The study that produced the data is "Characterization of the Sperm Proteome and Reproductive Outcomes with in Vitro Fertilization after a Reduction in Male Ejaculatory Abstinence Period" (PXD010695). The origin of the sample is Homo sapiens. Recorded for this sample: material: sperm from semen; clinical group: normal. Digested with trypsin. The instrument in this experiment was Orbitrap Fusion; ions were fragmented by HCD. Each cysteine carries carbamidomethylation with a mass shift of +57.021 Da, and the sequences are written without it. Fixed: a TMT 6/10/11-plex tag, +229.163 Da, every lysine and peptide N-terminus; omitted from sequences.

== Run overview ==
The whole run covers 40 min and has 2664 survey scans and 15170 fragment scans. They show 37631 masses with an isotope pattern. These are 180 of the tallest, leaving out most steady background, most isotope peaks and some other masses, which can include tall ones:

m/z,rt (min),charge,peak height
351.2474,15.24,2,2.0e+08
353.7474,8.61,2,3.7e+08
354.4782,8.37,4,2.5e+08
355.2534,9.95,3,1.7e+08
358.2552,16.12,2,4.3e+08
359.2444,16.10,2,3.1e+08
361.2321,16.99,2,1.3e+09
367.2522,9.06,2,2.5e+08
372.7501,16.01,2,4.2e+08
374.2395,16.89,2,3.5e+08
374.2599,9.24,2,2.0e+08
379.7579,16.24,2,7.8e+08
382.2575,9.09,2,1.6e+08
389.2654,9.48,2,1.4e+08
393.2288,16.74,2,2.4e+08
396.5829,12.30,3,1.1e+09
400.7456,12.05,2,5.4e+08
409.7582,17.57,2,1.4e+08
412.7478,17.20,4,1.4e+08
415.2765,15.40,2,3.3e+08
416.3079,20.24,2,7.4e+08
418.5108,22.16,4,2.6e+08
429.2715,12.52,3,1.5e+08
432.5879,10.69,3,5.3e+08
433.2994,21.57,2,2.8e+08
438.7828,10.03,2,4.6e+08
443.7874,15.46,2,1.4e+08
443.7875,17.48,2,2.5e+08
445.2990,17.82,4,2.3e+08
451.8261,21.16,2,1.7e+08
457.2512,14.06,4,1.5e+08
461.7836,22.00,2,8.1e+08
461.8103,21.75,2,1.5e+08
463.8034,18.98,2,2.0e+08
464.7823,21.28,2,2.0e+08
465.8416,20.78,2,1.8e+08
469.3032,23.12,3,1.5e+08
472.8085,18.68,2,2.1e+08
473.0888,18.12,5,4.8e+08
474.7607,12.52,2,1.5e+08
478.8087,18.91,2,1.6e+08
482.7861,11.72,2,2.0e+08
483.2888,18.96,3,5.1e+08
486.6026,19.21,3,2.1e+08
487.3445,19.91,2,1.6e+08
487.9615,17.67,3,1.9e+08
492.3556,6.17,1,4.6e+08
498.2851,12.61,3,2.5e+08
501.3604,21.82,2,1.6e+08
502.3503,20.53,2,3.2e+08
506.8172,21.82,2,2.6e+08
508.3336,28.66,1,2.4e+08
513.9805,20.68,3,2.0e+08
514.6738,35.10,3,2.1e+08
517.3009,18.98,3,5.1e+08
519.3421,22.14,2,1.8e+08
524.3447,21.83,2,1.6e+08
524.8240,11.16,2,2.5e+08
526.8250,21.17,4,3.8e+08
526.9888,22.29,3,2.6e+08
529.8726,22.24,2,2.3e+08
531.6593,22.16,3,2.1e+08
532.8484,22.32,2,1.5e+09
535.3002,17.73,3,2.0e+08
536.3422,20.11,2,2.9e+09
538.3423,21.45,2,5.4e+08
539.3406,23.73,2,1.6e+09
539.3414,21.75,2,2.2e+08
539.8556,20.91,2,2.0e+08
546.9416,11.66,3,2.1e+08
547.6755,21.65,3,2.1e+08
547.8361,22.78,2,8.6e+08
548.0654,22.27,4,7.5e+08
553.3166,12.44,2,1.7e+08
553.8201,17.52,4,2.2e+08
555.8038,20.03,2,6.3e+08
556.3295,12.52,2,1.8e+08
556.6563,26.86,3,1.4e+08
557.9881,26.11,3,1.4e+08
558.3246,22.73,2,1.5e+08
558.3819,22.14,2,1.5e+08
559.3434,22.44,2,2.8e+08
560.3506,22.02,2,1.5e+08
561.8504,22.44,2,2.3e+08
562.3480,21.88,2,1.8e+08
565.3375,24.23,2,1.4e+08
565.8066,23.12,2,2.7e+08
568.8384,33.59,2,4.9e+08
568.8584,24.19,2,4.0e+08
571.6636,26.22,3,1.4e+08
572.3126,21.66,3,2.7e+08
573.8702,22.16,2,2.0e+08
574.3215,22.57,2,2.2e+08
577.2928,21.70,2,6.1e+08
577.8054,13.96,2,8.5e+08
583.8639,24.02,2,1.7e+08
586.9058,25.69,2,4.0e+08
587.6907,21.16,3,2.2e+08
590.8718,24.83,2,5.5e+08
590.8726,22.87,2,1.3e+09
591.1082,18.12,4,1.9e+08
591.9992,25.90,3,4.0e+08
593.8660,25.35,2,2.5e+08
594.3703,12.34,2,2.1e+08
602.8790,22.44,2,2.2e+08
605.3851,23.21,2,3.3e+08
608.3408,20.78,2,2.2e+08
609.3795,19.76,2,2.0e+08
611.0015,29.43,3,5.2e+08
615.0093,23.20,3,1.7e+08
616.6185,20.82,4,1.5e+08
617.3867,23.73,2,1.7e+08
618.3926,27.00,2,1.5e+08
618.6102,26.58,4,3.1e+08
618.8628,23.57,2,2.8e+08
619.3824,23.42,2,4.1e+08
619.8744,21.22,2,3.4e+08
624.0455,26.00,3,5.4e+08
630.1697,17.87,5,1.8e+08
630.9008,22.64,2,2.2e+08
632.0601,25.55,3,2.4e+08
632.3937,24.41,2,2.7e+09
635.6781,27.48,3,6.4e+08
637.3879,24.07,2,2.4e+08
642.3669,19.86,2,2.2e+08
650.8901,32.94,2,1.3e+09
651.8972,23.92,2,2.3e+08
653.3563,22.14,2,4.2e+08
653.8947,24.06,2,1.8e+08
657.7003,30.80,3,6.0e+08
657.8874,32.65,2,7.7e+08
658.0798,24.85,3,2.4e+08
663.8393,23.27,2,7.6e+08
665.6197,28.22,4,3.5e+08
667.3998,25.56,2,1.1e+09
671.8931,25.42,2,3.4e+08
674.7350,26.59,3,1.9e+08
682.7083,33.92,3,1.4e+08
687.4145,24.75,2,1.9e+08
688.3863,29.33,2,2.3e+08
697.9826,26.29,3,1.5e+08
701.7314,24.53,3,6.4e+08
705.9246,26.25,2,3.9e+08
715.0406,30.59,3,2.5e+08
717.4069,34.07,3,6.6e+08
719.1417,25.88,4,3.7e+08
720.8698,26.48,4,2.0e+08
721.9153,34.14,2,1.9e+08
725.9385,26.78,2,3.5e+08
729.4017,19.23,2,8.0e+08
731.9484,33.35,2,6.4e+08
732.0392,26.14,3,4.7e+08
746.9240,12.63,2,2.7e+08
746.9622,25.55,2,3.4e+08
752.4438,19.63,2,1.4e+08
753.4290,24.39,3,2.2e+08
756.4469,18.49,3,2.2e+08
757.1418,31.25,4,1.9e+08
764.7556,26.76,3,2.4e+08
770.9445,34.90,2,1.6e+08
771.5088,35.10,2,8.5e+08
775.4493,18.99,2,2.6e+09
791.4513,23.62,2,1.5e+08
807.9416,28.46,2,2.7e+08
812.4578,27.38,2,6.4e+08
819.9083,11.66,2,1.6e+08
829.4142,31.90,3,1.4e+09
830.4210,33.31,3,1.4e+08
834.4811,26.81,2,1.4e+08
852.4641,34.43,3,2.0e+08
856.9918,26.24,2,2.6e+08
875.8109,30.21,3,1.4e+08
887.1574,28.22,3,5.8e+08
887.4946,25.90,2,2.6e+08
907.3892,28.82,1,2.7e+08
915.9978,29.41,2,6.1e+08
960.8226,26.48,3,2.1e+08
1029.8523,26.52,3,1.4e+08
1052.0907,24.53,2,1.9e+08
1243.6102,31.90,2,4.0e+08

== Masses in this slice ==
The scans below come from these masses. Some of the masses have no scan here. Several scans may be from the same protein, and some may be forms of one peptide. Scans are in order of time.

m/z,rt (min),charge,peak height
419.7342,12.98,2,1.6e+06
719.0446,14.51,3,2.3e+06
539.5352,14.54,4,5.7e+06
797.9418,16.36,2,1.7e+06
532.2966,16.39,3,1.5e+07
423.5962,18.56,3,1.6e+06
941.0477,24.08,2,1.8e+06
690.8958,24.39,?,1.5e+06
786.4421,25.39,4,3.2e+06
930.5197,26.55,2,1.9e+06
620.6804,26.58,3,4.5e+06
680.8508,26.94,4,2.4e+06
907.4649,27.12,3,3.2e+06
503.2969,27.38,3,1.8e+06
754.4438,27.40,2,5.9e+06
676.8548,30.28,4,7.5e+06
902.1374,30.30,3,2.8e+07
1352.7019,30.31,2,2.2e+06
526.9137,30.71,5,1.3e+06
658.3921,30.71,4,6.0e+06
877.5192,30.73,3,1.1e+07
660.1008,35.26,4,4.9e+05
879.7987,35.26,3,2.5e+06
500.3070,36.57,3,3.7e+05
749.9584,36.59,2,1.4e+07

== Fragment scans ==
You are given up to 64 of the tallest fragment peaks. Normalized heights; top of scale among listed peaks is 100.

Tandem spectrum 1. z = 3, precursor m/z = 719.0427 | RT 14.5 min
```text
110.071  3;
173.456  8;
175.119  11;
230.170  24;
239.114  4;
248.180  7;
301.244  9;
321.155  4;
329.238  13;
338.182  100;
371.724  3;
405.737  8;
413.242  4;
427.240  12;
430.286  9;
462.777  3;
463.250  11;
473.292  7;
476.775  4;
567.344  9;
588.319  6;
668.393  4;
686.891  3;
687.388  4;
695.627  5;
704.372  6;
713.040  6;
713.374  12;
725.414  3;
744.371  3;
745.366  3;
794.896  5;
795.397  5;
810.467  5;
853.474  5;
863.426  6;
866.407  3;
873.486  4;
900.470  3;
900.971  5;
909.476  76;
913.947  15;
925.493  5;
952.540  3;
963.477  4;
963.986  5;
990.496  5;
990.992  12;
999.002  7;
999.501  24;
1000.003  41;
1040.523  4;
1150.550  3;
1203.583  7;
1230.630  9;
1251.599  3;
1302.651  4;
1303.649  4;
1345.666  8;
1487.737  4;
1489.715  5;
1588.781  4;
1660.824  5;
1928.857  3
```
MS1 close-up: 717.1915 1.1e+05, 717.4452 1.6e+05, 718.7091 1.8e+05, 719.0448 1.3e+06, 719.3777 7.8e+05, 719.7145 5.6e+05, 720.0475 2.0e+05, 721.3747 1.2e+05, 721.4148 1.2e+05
Best candidate: VTHTGQVYDDKDYR - 99%
Protein: NADH dehydrogenase [ubiquinone] iron-sulfur protein 6, mitochondrial (NDUFS6, O75380)
Peak identities:
175.119 → y1 +R
338.182 → y2 +Y
810.467 → y4 +KD
405.737 → y4^2
925.493 → y5 +D
463.250 → y5^2
1040.523 → y6 +D
1203.583 → y7 +Y
1302.651 → y8 +V
1487.737 → y10 +GQ
744.371 → y10^2
1588.781 → y11 +T
794.896 → y11^2
863.426 → y12^2 +H
913.947 → y13^2 +T
329.238 → b1 +V
430.286 → b2 +T
567.344 → b3 +H
668.393 → b4 +T
725.414 → b5 +G
853.474 → b6 +Q
427.240 → b6^2
952.540 → b7 +V
476.775 → b7^2
1230.630 → b9 +YD
1345.666 → b10 +D
909.476 → b12^2 +KD
321.155 → y2-17
900.470 → b12-18^2
301.244 → a1
713.040 → precursor-18^3
713.374 → precursor-17^3
239.114 → int(TH)
473.292 → int(DK)
588.319 → int(DDK)
110.071 → H immonium
230.170 → whole tag
795.397 → y11^2 isotope
900.971 → b12-18^2 isotope
1303.649 → y8 isotope

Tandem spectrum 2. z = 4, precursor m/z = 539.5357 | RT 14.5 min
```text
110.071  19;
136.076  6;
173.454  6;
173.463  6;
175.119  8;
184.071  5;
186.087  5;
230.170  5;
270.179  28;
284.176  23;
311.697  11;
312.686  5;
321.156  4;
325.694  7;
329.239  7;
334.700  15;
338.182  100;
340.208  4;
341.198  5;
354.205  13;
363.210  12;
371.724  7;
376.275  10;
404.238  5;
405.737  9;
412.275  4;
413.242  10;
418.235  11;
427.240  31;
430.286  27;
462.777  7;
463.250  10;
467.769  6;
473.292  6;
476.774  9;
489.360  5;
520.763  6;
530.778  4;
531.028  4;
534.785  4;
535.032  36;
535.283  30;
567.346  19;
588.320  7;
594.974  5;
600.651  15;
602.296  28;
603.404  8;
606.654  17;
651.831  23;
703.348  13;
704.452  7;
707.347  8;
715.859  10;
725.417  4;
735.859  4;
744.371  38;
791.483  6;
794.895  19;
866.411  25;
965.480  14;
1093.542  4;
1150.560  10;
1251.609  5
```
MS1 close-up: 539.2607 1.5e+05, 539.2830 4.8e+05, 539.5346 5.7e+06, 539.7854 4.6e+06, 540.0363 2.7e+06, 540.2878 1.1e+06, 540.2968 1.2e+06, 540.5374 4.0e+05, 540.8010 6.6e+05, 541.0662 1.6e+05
The same neutral mass as scan 1, at another charge and at about the same time. The peaks in common include that scan's b6^2, b7^2, y1, y2, y4^2, y5^2, y10^2 and y11^2.
Best candidate: VTHTGQVYDDKDYR - 99%
Protein: NADH dehydrogenase [ubiquinone] iron-sulfur protein 6, mitochondrial (NDUFS6, O75380)
Peak identities:
175.119 → y1 +R
338.182 → y2 +Y
405.737 → y4^2 +KD
463.250 → y5^2 +D
520.763 → y6^2 +D
602.296 → y7^2 +Y
651.831 → y8^2 +V
715.859 → y9^2 +Q
744.371 → y10^2 +G
794.895 → y11^2 +T
329.239 → b1 +V
430.286 → b2 +T
567.346 → b3 +H
284.176 → b3^2
334.700 → b4^2 +T
725.417 → b5 +G
363.210 → b5^2
427.240 → b6^2 +Q
476.774 → b7^2 +V
606.654 → b12^3
321.156 → y2-17
707.347 → y9-17^2
735.859 → y10-17^2
412.275 → b2-18
325.694 → b4-18^2
354.205 → b5-18^2
418.235 → b6-18^2
467.769 → b7-18^2
535.032 → precursor-18^4
535.283 → precursor-17^4
186.087 → int(GQ)
473.292 → int(DK)
588.320 → int(DDK)
703.348 → int(DDKD)
110.071 → H immonium
136.076 → Y immonium
230.170 → whole tag

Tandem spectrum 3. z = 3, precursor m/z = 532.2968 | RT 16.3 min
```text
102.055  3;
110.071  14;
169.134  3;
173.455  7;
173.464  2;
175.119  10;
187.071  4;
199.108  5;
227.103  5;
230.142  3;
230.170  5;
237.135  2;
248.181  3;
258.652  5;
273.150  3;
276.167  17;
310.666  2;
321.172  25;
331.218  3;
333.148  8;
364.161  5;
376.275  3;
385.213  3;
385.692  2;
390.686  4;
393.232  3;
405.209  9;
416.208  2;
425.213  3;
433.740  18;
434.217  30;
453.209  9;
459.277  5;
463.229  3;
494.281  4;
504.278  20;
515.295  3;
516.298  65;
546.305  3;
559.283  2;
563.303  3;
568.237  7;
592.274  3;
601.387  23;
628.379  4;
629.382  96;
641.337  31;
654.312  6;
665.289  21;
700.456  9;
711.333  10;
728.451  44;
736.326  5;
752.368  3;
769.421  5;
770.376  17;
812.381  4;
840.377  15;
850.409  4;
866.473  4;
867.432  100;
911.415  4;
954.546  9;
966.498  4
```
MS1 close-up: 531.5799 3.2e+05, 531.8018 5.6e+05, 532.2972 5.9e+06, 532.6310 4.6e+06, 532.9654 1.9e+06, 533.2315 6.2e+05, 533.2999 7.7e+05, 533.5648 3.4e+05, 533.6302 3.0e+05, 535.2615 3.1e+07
Best candidate: TQGLVPEHVETR - 99%
Protein: Myoferlin (MYOF, Q9NZM1) (or a close relative)
Peak identities:
175.119 → y1 +R
276.167 → y2 +T
405.209 → y3 +E
504.278 → y4 +V
641.337 → y5 +H
321.172 → y5^2
770.376 → y6 +E
385.692 → y6^2
867.432 → y7 +P
434.217 → y7^2
966.498 → y8 +V
331.218 → b1 +T
459.277 → b2 +Q
516.298 → b3 +G
629.382 → b4 +L
728.451 → b5 +V
954.546 → b7 +PE
546.305 → b8^2 +H
752.368 → y6-18
850.409 → y7-17
425.213 → y7-18^2
601.387 → a4
700.456 → a5
199.108 → int(PE-28)
227.103 → int(PE)
237.135 → int(HV)
364.161 → int(PEH)
463.229 → int(VPEH)
592.274 → int(PEHVE)
102.055 → E immonium
110.071 → H immonium
230.170 → whole tag

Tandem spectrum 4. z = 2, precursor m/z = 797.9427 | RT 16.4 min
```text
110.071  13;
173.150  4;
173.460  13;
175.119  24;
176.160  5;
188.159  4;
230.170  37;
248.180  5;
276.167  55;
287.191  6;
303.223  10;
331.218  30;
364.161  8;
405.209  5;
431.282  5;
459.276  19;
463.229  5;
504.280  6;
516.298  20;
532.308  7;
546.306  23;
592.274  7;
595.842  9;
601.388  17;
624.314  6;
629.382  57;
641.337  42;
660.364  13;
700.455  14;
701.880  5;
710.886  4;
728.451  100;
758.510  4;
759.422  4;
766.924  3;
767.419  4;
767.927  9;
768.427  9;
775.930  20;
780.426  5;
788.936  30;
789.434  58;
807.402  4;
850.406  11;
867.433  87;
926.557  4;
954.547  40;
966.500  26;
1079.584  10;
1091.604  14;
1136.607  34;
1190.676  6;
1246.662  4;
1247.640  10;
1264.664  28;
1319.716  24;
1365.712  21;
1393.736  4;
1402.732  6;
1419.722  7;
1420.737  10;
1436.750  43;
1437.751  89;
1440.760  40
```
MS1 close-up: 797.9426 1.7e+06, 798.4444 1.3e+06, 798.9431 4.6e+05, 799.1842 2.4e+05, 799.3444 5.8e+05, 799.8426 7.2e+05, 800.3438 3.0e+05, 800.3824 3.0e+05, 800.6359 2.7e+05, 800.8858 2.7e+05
Same neutral mass as scan 3, in a different charge state and at about the same time. The peaks in common include that scan's b8^2, y1, y2, y3, y4, y5, y7 and y8.
Best candidate: TQGLVPEHVETR - 99%
Protein: Myoferlin (MYOF, Q9NZM1) (or a close relative)
Peak identities:
175.119 → y1 +R
276.167 → y2 +T
405.209 → y3 +E
504.280 → y4 +V
641.337 → y5 +H
867.433 → y7 +PE
966.500 → y8 +V
1079.584 → y9 +L
1136.607 → y10 +G
1264.664 → y11 +Q
331.218 → b1 +T
459.276 → b2 +Q
516.298 → b3 +G
629.382 → b4 +L
728.451 → b5 +V
954.547 → b7 +PE
1091.604 → b8 +H
546.306 → b8^2
1190.676 → b9 +V
595.842 → b9^2
1319.716 → b10 +E
660.364 → b10^2
710.886 → b11^2 +T
624.314 → y5-17
850.406 → y7-17
1246.662 → y11-18
1247.640 → y11-17
701.880 → b11-18^2
303.223 → a1
431.282 → a2
601.388 → a4
700.455 → a5
926.557 → a7
788.936 → precursor-18^2
789.434 → precursor-17^2
364.161 → int(PEH)
463.229 → int(VPEH)
592.274 → int(PEHVE)
110.071 → H immonium
230.170 → whole tag

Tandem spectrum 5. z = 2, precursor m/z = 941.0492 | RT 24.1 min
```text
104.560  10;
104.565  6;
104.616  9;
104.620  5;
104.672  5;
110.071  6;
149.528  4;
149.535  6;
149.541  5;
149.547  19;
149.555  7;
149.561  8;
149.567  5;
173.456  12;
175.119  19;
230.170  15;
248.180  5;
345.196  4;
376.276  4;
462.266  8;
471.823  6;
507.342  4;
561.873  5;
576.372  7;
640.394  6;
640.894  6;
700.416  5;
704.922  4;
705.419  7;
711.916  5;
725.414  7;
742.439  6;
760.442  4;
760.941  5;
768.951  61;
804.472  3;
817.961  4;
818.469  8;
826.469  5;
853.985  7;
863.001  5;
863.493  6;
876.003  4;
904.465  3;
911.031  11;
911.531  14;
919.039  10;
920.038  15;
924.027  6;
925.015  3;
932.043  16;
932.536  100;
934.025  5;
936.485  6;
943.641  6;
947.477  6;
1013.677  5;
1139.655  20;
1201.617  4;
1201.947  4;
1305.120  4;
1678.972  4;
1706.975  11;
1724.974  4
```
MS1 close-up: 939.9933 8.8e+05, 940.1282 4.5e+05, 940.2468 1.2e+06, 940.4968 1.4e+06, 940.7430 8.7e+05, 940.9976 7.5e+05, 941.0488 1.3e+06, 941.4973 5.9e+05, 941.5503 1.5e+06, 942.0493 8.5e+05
Best candidate: DQLRPTQLLQNVAR - 99%
Protein: Myoferlin (MYOF, Q9NZM1)
Peak identities:
175.119 → y1 +R
700.416 → y6
1139.655 → y10
704.922 → y12^2 +LR
345.196 → b1 +D
742.439 → b4 +QLR
711.916 → b10^2
818.469 → b12^2 +NV
1706.975 → b13 +A
853.985 → b13^2
760.442 → y13-17^2
725.414 → b4-17
1678.972 → a13
932.043 → precursor-18^2
932.536 → precursor-17^2
230.170 → whole tag
705.419 → y12^2 isotope
760.941 → y13-17^2 isotope

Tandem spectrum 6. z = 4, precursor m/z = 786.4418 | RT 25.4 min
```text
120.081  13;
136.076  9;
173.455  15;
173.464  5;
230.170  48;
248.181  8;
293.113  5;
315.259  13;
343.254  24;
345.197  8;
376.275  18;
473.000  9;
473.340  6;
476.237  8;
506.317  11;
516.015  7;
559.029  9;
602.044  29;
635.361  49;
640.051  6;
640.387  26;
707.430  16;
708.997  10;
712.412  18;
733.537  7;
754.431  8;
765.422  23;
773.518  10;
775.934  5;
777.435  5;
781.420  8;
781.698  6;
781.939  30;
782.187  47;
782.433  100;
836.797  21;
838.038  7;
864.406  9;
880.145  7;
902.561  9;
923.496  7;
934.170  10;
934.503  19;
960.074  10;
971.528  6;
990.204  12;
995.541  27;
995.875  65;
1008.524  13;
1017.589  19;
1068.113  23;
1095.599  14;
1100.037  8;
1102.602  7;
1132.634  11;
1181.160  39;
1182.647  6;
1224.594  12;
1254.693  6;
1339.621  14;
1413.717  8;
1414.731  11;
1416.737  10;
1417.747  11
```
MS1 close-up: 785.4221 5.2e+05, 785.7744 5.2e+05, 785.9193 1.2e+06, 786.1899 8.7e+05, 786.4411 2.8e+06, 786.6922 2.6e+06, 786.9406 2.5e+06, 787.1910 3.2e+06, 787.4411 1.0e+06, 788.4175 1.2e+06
Best candidate: IYEFPETDDEEENKLVKK - 99%
Protein: Septin-7 (SEPTIN7, Q16181)
Peak identities:
376.275 → y1 +K
733.537 → y2 +K
708.997 → y6^2
473.000 → y6^3
773.518 → y7^2 +E
516.015 → y7^3
838.038 → y8^2 +E
559.029 → y8^3
902.561 → y9^2 +E
602.044 → y9^3
960.074 → y10^2 +D
640.387 → y10^3
1017.589 → y11^2 +D
1068.113 → y12^2 +T
712.412 → y12^3
1132.634 → y13^2 +E
1181.160 → y14^2 +P
1254.693 → y15^2 +F
836.797 → y15^3
934.170 → y17^3 +YE
343.254 → b1 +I
506.317 → b2 +Y
635.361 → b3 +E
782.433 → b4 +F
1008.524 → b6 +PE
1224.594 → b8 +TD
1339.621 → b9 +D
315.259 → a1
754.431 → a4
781.939 → precursor-18^4
782.187 → precursor-17^4
293.113 → int(YE)
120.081 → F immonium
136.076 → Y immonium
230.170 → whole tag
934.503 → y17^3 isotope

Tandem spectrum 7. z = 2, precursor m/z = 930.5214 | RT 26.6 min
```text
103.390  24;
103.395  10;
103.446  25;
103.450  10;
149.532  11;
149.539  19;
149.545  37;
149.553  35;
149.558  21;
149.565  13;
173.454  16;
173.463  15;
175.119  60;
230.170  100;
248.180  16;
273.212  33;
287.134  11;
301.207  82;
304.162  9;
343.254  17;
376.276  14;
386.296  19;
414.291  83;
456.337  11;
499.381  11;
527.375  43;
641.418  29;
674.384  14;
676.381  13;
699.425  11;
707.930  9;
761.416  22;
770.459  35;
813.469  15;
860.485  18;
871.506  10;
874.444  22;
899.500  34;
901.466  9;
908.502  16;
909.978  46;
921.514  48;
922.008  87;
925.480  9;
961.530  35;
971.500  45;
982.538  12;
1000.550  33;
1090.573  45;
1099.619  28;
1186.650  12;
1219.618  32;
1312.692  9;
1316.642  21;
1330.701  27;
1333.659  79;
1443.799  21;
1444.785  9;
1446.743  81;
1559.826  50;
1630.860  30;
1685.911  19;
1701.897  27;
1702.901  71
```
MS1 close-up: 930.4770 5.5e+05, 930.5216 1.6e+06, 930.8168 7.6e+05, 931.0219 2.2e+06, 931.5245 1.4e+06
Best candidate: ALLNEETVSSGIIER - 99%
Protein: Cilia- and flagella-associated protein 95 (CFAP95, Q5VTT2)
Peak identities:
175.119 → y1 +R
304.162 → y2 +E
674.384 → y6
761.416 → y7 +S
860.485 → y8 +V
961.530 → y9 +T
1090.573 → y10 +E
1219.618 → y11 +E
1333.659 → y12 +N
1446.743 → y13 +L
1559.826 → y14 +L
301.207 → b1 +A
414.291 → b2 +L
527.375 → b3 +L
641.418 → b4 +N
770.459 → b5 +E
899.500 → b6 +E
1000.550 → b7 +T
1099.619 → b8 +V
1186.650 → b9 +S
1330.701 → b11 +SG
1443.799 → b12 +I
1685.911 → b14 +IE
287.134 → y2-17
1316.642 → y12-17
982.538 → b7-18
1312.692 → b11-18
273.212 → a1
386.296 → a2
499.381 → a3
871.506 → a6
921.514 → precursor-18^2
922.008 → precursor-17^2
230.170 → whole tag

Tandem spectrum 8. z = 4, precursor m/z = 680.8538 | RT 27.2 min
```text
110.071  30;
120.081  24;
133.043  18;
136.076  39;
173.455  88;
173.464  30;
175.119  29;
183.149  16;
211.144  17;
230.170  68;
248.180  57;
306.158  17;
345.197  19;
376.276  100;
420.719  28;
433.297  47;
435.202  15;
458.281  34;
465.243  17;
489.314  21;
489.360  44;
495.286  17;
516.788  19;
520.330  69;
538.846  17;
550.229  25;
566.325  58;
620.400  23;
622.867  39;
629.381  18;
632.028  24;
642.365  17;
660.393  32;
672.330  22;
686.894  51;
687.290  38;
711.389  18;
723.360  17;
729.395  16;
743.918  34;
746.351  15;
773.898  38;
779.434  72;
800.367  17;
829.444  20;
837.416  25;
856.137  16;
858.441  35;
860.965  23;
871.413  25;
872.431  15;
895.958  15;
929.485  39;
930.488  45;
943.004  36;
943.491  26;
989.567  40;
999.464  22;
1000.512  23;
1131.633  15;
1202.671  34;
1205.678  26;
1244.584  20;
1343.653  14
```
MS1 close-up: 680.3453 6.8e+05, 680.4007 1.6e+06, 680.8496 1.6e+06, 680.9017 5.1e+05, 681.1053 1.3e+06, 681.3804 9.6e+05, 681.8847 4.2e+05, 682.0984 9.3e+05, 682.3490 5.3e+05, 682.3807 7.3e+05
Best candidate: EVPSSEAAEDVM(ox)VAAPLVCSGK - 99%
Protein: Calcium-binding tyrosine phosphorylation-regulated protein (CABYR, O75952)
Peak identities:
376.276 → y1 +K
433.297 → y2 +G
520.330 → y3 +S
779.434 → y5 +VC
989.567 → y7 +PL
495.286 → y7^2
1131.633 → y9 +AA
566.325 → y9^2
458.281 → b2 +EV
642.365 → b4 +PS
729.395 → b5 +S
858.441 → b6 +E
929.485 → b7 +A
1000.512 → b8 +A
1244.584 → b10 +ED
1343.653 → b11 +V
711.389 → b5-18
133.043 → C(cam) immonium
230.170 → whole tag
930.488 → b7 isotope

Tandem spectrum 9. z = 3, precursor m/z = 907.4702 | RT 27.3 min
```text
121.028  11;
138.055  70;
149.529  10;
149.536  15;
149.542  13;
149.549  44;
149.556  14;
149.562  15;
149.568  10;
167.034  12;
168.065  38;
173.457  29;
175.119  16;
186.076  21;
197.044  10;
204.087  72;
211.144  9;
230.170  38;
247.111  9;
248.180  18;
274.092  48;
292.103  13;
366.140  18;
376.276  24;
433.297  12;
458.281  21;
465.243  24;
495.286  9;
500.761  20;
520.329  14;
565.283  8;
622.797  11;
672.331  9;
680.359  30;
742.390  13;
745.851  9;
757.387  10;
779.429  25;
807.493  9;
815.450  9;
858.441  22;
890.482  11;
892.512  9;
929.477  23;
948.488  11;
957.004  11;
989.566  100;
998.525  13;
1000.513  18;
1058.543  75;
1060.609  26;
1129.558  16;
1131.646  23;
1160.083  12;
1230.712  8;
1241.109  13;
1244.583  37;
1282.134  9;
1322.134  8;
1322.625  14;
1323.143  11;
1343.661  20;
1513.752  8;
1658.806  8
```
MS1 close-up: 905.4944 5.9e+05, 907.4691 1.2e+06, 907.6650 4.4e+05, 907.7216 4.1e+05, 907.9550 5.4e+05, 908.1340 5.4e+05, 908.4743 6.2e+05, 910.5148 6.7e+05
The same neutral mass as scan 8, in a different charge state and at about the same time. The peaks in common include scan 8's b11, y1, y2, y3, y5, y7, y7^2 and y9.
Best candidate: EVPSSEAAEDVM(ox)VAAPLVCSGK - 99%
Protein: Calcium-binding tyrosine phosphorylation-regulated protein (CABYR, O75952)
Peak identities:
376.276 → y1 +K
433.297 → y2 +G
520.329 → y3 +S
680.359 → y4 +C
779.429 → y5 +V
892.512 → y6 +L
989.566 → y7 +P
495.286 → y7^2
1060.609 → y8 +A
1131.646 → y9 +A
1230.712 → y10 +V
458.281 → b2 +EV
858.441 → b6
929.477 → b7 +A
1000.513 → b8 +A
1129.558 → b9 +E
1244.583 → b10 +D
1343.661 → b11 +V
230.170 → whole tag

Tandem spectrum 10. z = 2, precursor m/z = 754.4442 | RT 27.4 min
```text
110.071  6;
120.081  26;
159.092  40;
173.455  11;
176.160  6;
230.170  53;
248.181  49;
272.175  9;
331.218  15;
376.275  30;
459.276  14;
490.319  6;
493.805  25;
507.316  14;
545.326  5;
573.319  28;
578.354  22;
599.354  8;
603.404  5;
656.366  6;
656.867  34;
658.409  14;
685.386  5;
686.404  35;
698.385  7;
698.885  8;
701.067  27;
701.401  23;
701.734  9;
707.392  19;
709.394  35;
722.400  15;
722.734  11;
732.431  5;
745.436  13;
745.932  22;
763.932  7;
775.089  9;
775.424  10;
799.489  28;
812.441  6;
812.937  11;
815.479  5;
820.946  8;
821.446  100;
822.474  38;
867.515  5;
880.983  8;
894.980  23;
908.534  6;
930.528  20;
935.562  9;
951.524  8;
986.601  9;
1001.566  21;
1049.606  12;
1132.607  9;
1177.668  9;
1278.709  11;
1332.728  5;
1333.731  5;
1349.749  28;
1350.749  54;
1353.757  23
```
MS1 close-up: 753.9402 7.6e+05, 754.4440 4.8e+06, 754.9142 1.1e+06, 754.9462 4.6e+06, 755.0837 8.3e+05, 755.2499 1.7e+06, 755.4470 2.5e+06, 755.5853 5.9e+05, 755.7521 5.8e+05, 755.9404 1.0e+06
Best candidate: TQNIIMAMK - 99%
Protein: Protein unc-13 homolog B (UNC13B, O14795)
Peak identities:
376.275 → y1 +K
507.316 → y2 +M
578.354 → y3 +A
709.394 → y4 +M
822.474 → y5 +I
935.562 → y6 +I
1049.606 → y7 +N
1177.668 → y8 +Q
331.218 → b1 +T
459.276 → b2 +Q
573.319 → b3 +N
686.404 → b4 +I
799.489 → b5 +I
930.528 → b6 +M
1001.566 → b7 +A
1132.607 → b8 +M
545.326 → a3
658.409 → a4
745.436 → precursor-18^2
745.932 → precursor-17^2
230.170 → whole tag

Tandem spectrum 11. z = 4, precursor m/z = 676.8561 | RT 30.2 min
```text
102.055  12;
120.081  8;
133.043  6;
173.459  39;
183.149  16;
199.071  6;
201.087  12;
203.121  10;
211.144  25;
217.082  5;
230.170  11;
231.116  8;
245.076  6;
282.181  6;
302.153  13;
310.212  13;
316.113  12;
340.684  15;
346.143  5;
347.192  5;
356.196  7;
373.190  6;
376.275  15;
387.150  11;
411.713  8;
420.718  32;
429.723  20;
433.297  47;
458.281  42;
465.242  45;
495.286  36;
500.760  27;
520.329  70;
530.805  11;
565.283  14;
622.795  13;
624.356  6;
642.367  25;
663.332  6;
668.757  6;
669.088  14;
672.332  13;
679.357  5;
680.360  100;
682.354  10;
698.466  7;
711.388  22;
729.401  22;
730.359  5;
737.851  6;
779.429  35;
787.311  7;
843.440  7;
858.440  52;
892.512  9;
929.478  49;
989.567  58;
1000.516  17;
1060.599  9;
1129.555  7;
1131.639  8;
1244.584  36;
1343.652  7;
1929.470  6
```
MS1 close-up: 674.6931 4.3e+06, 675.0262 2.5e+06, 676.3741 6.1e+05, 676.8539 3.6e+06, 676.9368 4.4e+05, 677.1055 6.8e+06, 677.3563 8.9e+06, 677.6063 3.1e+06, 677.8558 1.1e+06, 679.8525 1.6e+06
Relative to scan 8, the neutral mass is about 15.99 Da lighter. The peaks in common include scan 8's b11, y1, y2, y3, y5, y7, y7^2 and y9.
Best candidate: EVPSSEAAEDVMVAAPLVCSGK - 98%
Protein: Calcium-binding tyrosine phosphorylation-regulated protein (CABYR, O75952)
Peak identities:
376.275 → y1 +K
433.297 → y2 +G
520.329 → y3 +S
680.360 → y4 +C
340.684 → y4^2
779.429 → y5 +V
892.512 → y6 +L
989.567 → y7 +P
495.286 → y7^2
1060.599 → y8 +A
530.805 → y8^2
1131.639 → y9 +A
458.281 → b2 +EV
642.367 → b4 +PS
729.401 → b5 +S
858.440 → b6 +E
929.478 → b7 +A
1000.516 → b8 +A
1129.555 → b9 +E
1244.584 → b10 +D
1343.652 → b11 +V
663.332 → y4-17
624.356 → b4-18
711.388 → b5-18
183.149 → int(PL-28)
199.071 → int(SE-18)
201.087 → int(EA)
203.121 → int(VM-28)
211.144 → int(PL)
217.082 → int(SE)
231.116 → int(VM)
245.076 → int(ED)
282.181 → int(APL)
302.153 → int(MVA)
310.212 → int(PLV)
316.113 → int(AED)
346.143 → int(DVM)
373.190 → int(LVC)
387.150 → int(AAED)
102.055 → E immonium
133.043 → C(cam) immonium
230.170 → whole tag

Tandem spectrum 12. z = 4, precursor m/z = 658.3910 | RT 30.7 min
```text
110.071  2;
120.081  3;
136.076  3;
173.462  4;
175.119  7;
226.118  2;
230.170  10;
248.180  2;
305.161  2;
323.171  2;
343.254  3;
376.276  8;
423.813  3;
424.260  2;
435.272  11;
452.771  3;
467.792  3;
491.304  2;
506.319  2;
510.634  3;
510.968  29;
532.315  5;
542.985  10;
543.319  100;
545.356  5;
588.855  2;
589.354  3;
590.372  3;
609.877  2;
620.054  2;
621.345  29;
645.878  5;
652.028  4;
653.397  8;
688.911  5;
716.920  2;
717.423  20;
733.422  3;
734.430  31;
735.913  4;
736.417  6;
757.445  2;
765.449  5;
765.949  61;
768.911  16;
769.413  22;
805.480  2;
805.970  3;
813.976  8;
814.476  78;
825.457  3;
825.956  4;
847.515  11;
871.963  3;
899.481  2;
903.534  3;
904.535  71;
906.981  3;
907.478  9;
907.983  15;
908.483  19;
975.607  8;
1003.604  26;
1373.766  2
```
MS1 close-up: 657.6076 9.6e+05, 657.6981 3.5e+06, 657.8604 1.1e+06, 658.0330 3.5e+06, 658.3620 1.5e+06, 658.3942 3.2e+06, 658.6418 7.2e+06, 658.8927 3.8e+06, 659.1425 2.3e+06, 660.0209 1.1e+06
Best candidate: LYDILGVPPGASENELKK - 99%
Protein: DnaJ homolog subfamily A member 2 (DNAJA2, O60884)
Peak identities:
376.276 → y1 +K
423.813 → y3^2 +LK
545.356 → y5^2 +NE
609.877 → y6^2 +E
653.397 → y7^2 +S
688.911 → y8^2 +A
717.423 → y9^2 +G
765.949 → y10^2 +P
510.968 → y10^3
814.476 → y11^2 +P
543.319 → y11^3
343.254 → b1 +L
506.319 → b2 +Y
621.345 → b3 +D
734.430 → b4 +I
847.515 → b5 +L
904.535 → b6 +G
1003.604 → b7 +V
805.970 → y11-17^2
975.607 → a7
226.118 → int(PGA)
323.171 → int(PPGA)
136.076 → Y immonium
230.170 → whole tag

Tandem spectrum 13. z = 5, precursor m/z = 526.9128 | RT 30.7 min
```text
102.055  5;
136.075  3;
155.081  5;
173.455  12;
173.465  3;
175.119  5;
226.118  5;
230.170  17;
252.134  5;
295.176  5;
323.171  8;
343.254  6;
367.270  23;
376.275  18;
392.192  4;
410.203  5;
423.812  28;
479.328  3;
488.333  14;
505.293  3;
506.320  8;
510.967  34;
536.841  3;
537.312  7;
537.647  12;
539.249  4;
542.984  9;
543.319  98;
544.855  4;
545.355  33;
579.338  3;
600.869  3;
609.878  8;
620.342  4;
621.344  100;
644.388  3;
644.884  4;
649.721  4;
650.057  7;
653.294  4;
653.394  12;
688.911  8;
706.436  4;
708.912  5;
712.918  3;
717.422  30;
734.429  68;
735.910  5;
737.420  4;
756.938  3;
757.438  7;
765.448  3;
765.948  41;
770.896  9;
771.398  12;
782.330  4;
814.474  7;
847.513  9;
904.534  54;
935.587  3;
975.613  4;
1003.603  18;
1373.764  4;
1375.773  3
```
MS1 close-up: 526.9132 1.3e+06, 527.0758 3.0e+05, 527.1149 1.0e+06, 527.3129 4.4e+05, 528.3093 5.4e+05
The same neutral mass as scan 12, in a different charge state and at about the same time. Shared peaks include that scan's y6^2, y7^2, y8^2, y9^2, y10^2, y10^3, y11^2 and y11^3.
Best candidate: LYDILGVPPGASENELKK - 99%
Protein: DnaJ homolog subfamily A member 2 (DNAJA2, O60884)
Peak identities:
376.275 → y1 +K
367.270 → y2^2 +K
423.812 → y3^2 +L
488.333 → y4^2 +E
545.355 → y5^2 +N
609.878 → y6^2 +E
653.394 → y7^2 +S
688.911 → y8^2 +A
717.422 → y9^2 +G
765.948 → y10^2 +P
510.967 → y10^3
814.474 → y11^2 +P
543.319 → y11^3
343.254 → b1 +L
506.320 → b2 +Y
621.344 → b3 +D
734.429 → b4 +I
847.513 → b5 +L
904.534 → b6 +G
1003.603 → b7 +V
479.328 → y4-18^2
536.841 → y5-17^2
600.869 → y6-18^2
644.388 → y7-18^2
644.884 → y7-17^2
708.912 → y9-17^2
756.938 → y10-18^2
757.438 → y10-17^2
706.436 → a4
975.613 → a7
155.081 → int(PG)
226.118 → int(PGA)
252.134 → int(PPG)
323.171 → int(PPGA)
410.203 → int(PPGAS)
539.249 → int(PPGASE)
102.055 → E immonium
136.075 → Y immonium
230.170 → whole tag

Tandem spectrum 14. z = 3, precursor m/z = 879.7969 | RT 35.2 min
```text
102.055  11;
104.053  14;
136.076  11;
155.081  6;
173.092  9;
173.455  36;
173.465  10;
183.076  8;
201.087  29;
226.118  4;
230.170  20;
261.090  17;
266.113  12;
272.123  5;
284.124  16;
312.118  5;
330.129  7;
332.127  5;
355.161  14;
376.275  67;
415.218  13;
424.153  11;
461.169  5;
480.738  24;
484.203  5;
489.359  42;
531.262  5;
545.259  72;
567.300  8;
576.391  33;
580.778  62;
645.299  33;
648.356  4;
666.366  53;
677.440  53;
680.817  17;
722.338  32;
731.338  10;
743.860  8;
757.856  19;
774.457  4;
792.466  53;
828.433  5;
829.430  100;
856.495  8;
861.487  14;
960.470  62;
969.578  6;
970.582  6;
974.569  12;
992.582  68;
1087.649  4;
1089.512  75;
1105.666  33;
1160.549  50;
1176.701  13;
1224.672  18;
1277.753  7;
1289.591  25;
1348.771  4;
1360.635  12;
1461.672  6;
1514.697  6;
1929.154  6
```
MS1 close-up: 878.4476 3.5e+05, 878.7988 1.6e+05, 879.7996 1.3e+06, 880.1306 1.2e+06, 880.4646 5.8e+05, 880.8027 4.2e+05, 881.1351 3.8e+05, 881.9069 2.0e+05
Best candidate: YSSVYMEAEATALLSDTSLK - 99%
Protein: Calcium-binding tyrosine phosphorylation-regulated protein (CABYR, O75952)
Peak identities:
376.275 → y1 +K
489.359 → y2 +L
576.391 → y3 +S
677.440 → y4 +T
792.466 → y5 +D
992.582 → y7 +LS
1105.666 → y8 +L
1176.701 → y9 +A
1277.753 → y10 +T
567.300 → b3 +YSS
666.366 → b4 +V
829.430 → b5 +Y
960.470 → b6 +M
1089.512 → b7 +E
1160.549 → b8 +A
1289.591 → b9 +E
1360.635 → b10 +A
1461.672 → b11 +T
774.457 → y5-18
861.487 → y6-18
974.569 → y7-18
1087.649 → y8-18
648.356 → b4-18
1514.697 → b12-18
155.081 → int(AT-18)
173.092 → int(AT)
183.076 → int(EA-18)
201.087 → int(EA)
261.090 → int(ME)
272.123 → int(AEA)
312.118 → int(EAE-18)
330.129 → int(EAE)
332.127 → int(MEA)
424.153 → int(YME)
461.169 → int(MEAE)
102.055 → E immonium
104.053 → M immonium
136.076 → Y immonium
230.170 → whole tag

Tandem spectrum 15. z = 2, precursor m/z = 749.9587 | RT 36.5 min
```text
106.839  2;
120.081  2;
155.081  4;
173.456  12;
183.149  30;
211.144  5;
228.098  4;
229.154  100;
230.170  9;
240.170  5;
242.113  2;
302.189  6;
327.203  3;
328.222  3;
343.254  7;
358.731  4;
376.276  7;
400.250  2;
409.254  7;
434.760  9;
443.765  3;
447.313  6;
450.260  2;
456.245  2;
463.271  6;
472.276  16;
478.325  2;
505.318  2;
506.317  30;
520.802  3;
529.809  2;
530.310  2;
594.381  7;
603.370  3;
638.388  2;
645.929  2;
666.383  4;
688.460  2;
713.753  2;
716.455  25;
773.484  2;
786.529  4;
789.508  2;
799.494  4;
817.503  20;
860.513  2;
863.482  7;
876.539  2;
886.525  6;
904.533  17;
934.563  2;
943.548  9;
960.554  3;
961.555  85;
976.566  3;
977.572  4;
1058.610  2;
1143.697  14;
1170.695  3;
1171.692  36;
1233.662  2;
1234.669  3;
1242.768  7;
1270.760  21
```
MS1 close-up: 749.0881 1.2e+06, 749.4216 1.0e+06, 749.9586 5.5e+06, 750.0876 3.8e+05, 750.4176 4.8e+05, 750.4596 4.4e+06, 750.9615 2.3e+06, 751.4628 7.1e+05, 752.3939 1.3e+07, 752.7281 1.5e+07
Best candidate: LYPLTSGPIVPI - 99%
Protein: Cilia- and flagella-associated protein 95 (CFAP95, Q5VTT2)
Peak identities:
229.154 → y2 +PI
328.222 → y3 +V
343.254 → b1 +L
506.317 → b2 +Y
603.370 → b3 +P
716.455 → b4 +L
817.503 → b5 +T
904.533 → b6 +S
961.555 → b7 +G
1058.610 → b8 +P
1171.692 → b9 +I
1270.760 → b10 +V
211.144 → y2-18
799.494 → b5-18
886.525 → b6-18
943.548 → b7-18
478.325 → a2
688.460 → a4
789.508 → a5
876.539 → a6
1143.697 → a9
1242.768 → a10
155.081 → int(GP)
242.113 → int(SGP)
456.245 → int(PLTSG)
230.170 → whole tag

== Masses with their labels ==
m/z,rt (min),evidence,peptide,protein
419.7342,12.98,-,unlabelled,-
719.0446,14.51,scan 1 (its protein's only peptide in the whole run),VTHTGQVYDDKDYR,NDUFS6 (rests on one peptide)
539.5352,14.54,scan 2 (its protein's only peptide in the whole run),VTHTGQVYDDKDYR,NDUFS6 (rests on one peptide)
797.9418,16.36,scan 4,TQGLVPEHVETR,MYOF (or a close relative)
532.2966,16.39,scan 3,TQGLVPEHVETR,MYOF (or a close relative)
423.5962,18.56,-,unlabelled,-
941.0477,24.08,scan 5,DQLRPTQLLQNVAR,MYOF
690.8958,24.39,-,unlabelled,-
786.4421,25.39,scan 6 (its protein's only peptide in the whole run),IYEFPETDDEEENKLVKK,SEPTIN7 (rests on one peptide)
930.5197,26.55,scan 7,ALLNEETVSSGIIER,CFAP95
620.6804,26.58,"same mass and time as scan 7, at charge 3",ALLNEETVSSGIIER,CFAP95
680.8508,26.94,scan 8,EVPSSEAAEDVM(ox)VAAPLVCSGK,CABYR
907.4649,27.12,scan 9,EVPSSEAAEDVM(ox)VAAPLVCSGK,CABYR
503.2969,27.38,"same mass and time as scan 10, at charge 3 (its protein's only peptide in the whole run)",TQNIIMAMK,UNC13B (rests on one peptide)
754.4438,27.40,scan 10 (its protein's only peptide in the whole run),TQNIIMAMK,UNC13B (rests on one peptide)
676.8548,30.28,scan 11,EVPSSEAAEDVMVAAPLVCSGK,CABYR
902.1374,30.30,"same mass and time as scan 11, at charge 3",EVPSSEAAEDVMVAAPLVCSGK,CABYR
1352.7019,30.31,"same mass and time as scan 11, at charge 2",EVPSSEAAEDVMVAAPLVCSGK,CABYR
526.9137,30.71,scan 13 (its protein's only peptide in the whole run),LYDILGVPPGASENELKK,DNAJA2 (rests on one peptide)
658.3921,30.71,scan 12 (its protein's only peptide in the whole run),LYDILGVPPGASENELKK,DNAJA2 (rests on one peptide)
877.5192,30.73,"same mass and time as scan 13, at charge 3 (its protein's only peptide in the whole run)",LYDILGVPPGASENELKK,DNAJA2 (rests on one peptide)
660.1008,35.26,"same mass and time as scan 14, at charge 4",YSSVYMEAEATALLSDTSLK,CABYR
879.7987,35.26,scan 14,YSSVYMEAEATALLSDTSLK,CABYR
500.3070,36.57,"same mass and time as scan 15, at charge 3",LYPLTSGPIVPI,CFAP95
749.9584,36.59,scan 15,LYPLTSGPIVPI,CFAP95

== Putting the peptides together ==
- Scans 3, 4 and 5: 2 peptides of Myoferlin (MYOF, Q9NZM1). These scans cover residues 1669-1682 and 1734-1745 of its 2061 residues. 1 of the peptides could also come from a close relative.
- Scans 7 and 15: 2 peptides of Cilia- and flagella-associated protein 95 (CFAP95, Q5VTT2). These scans cover residues 113-127 and 218-229 of its 229 residues.
- Scans 8, 9, 11 and 14: 2 peptides of Calcium-binding tyrosine phosphorylation-regulated protein (CABYR, O75952). These scans cover residues 208-229 and 374-393 of its 493 residues.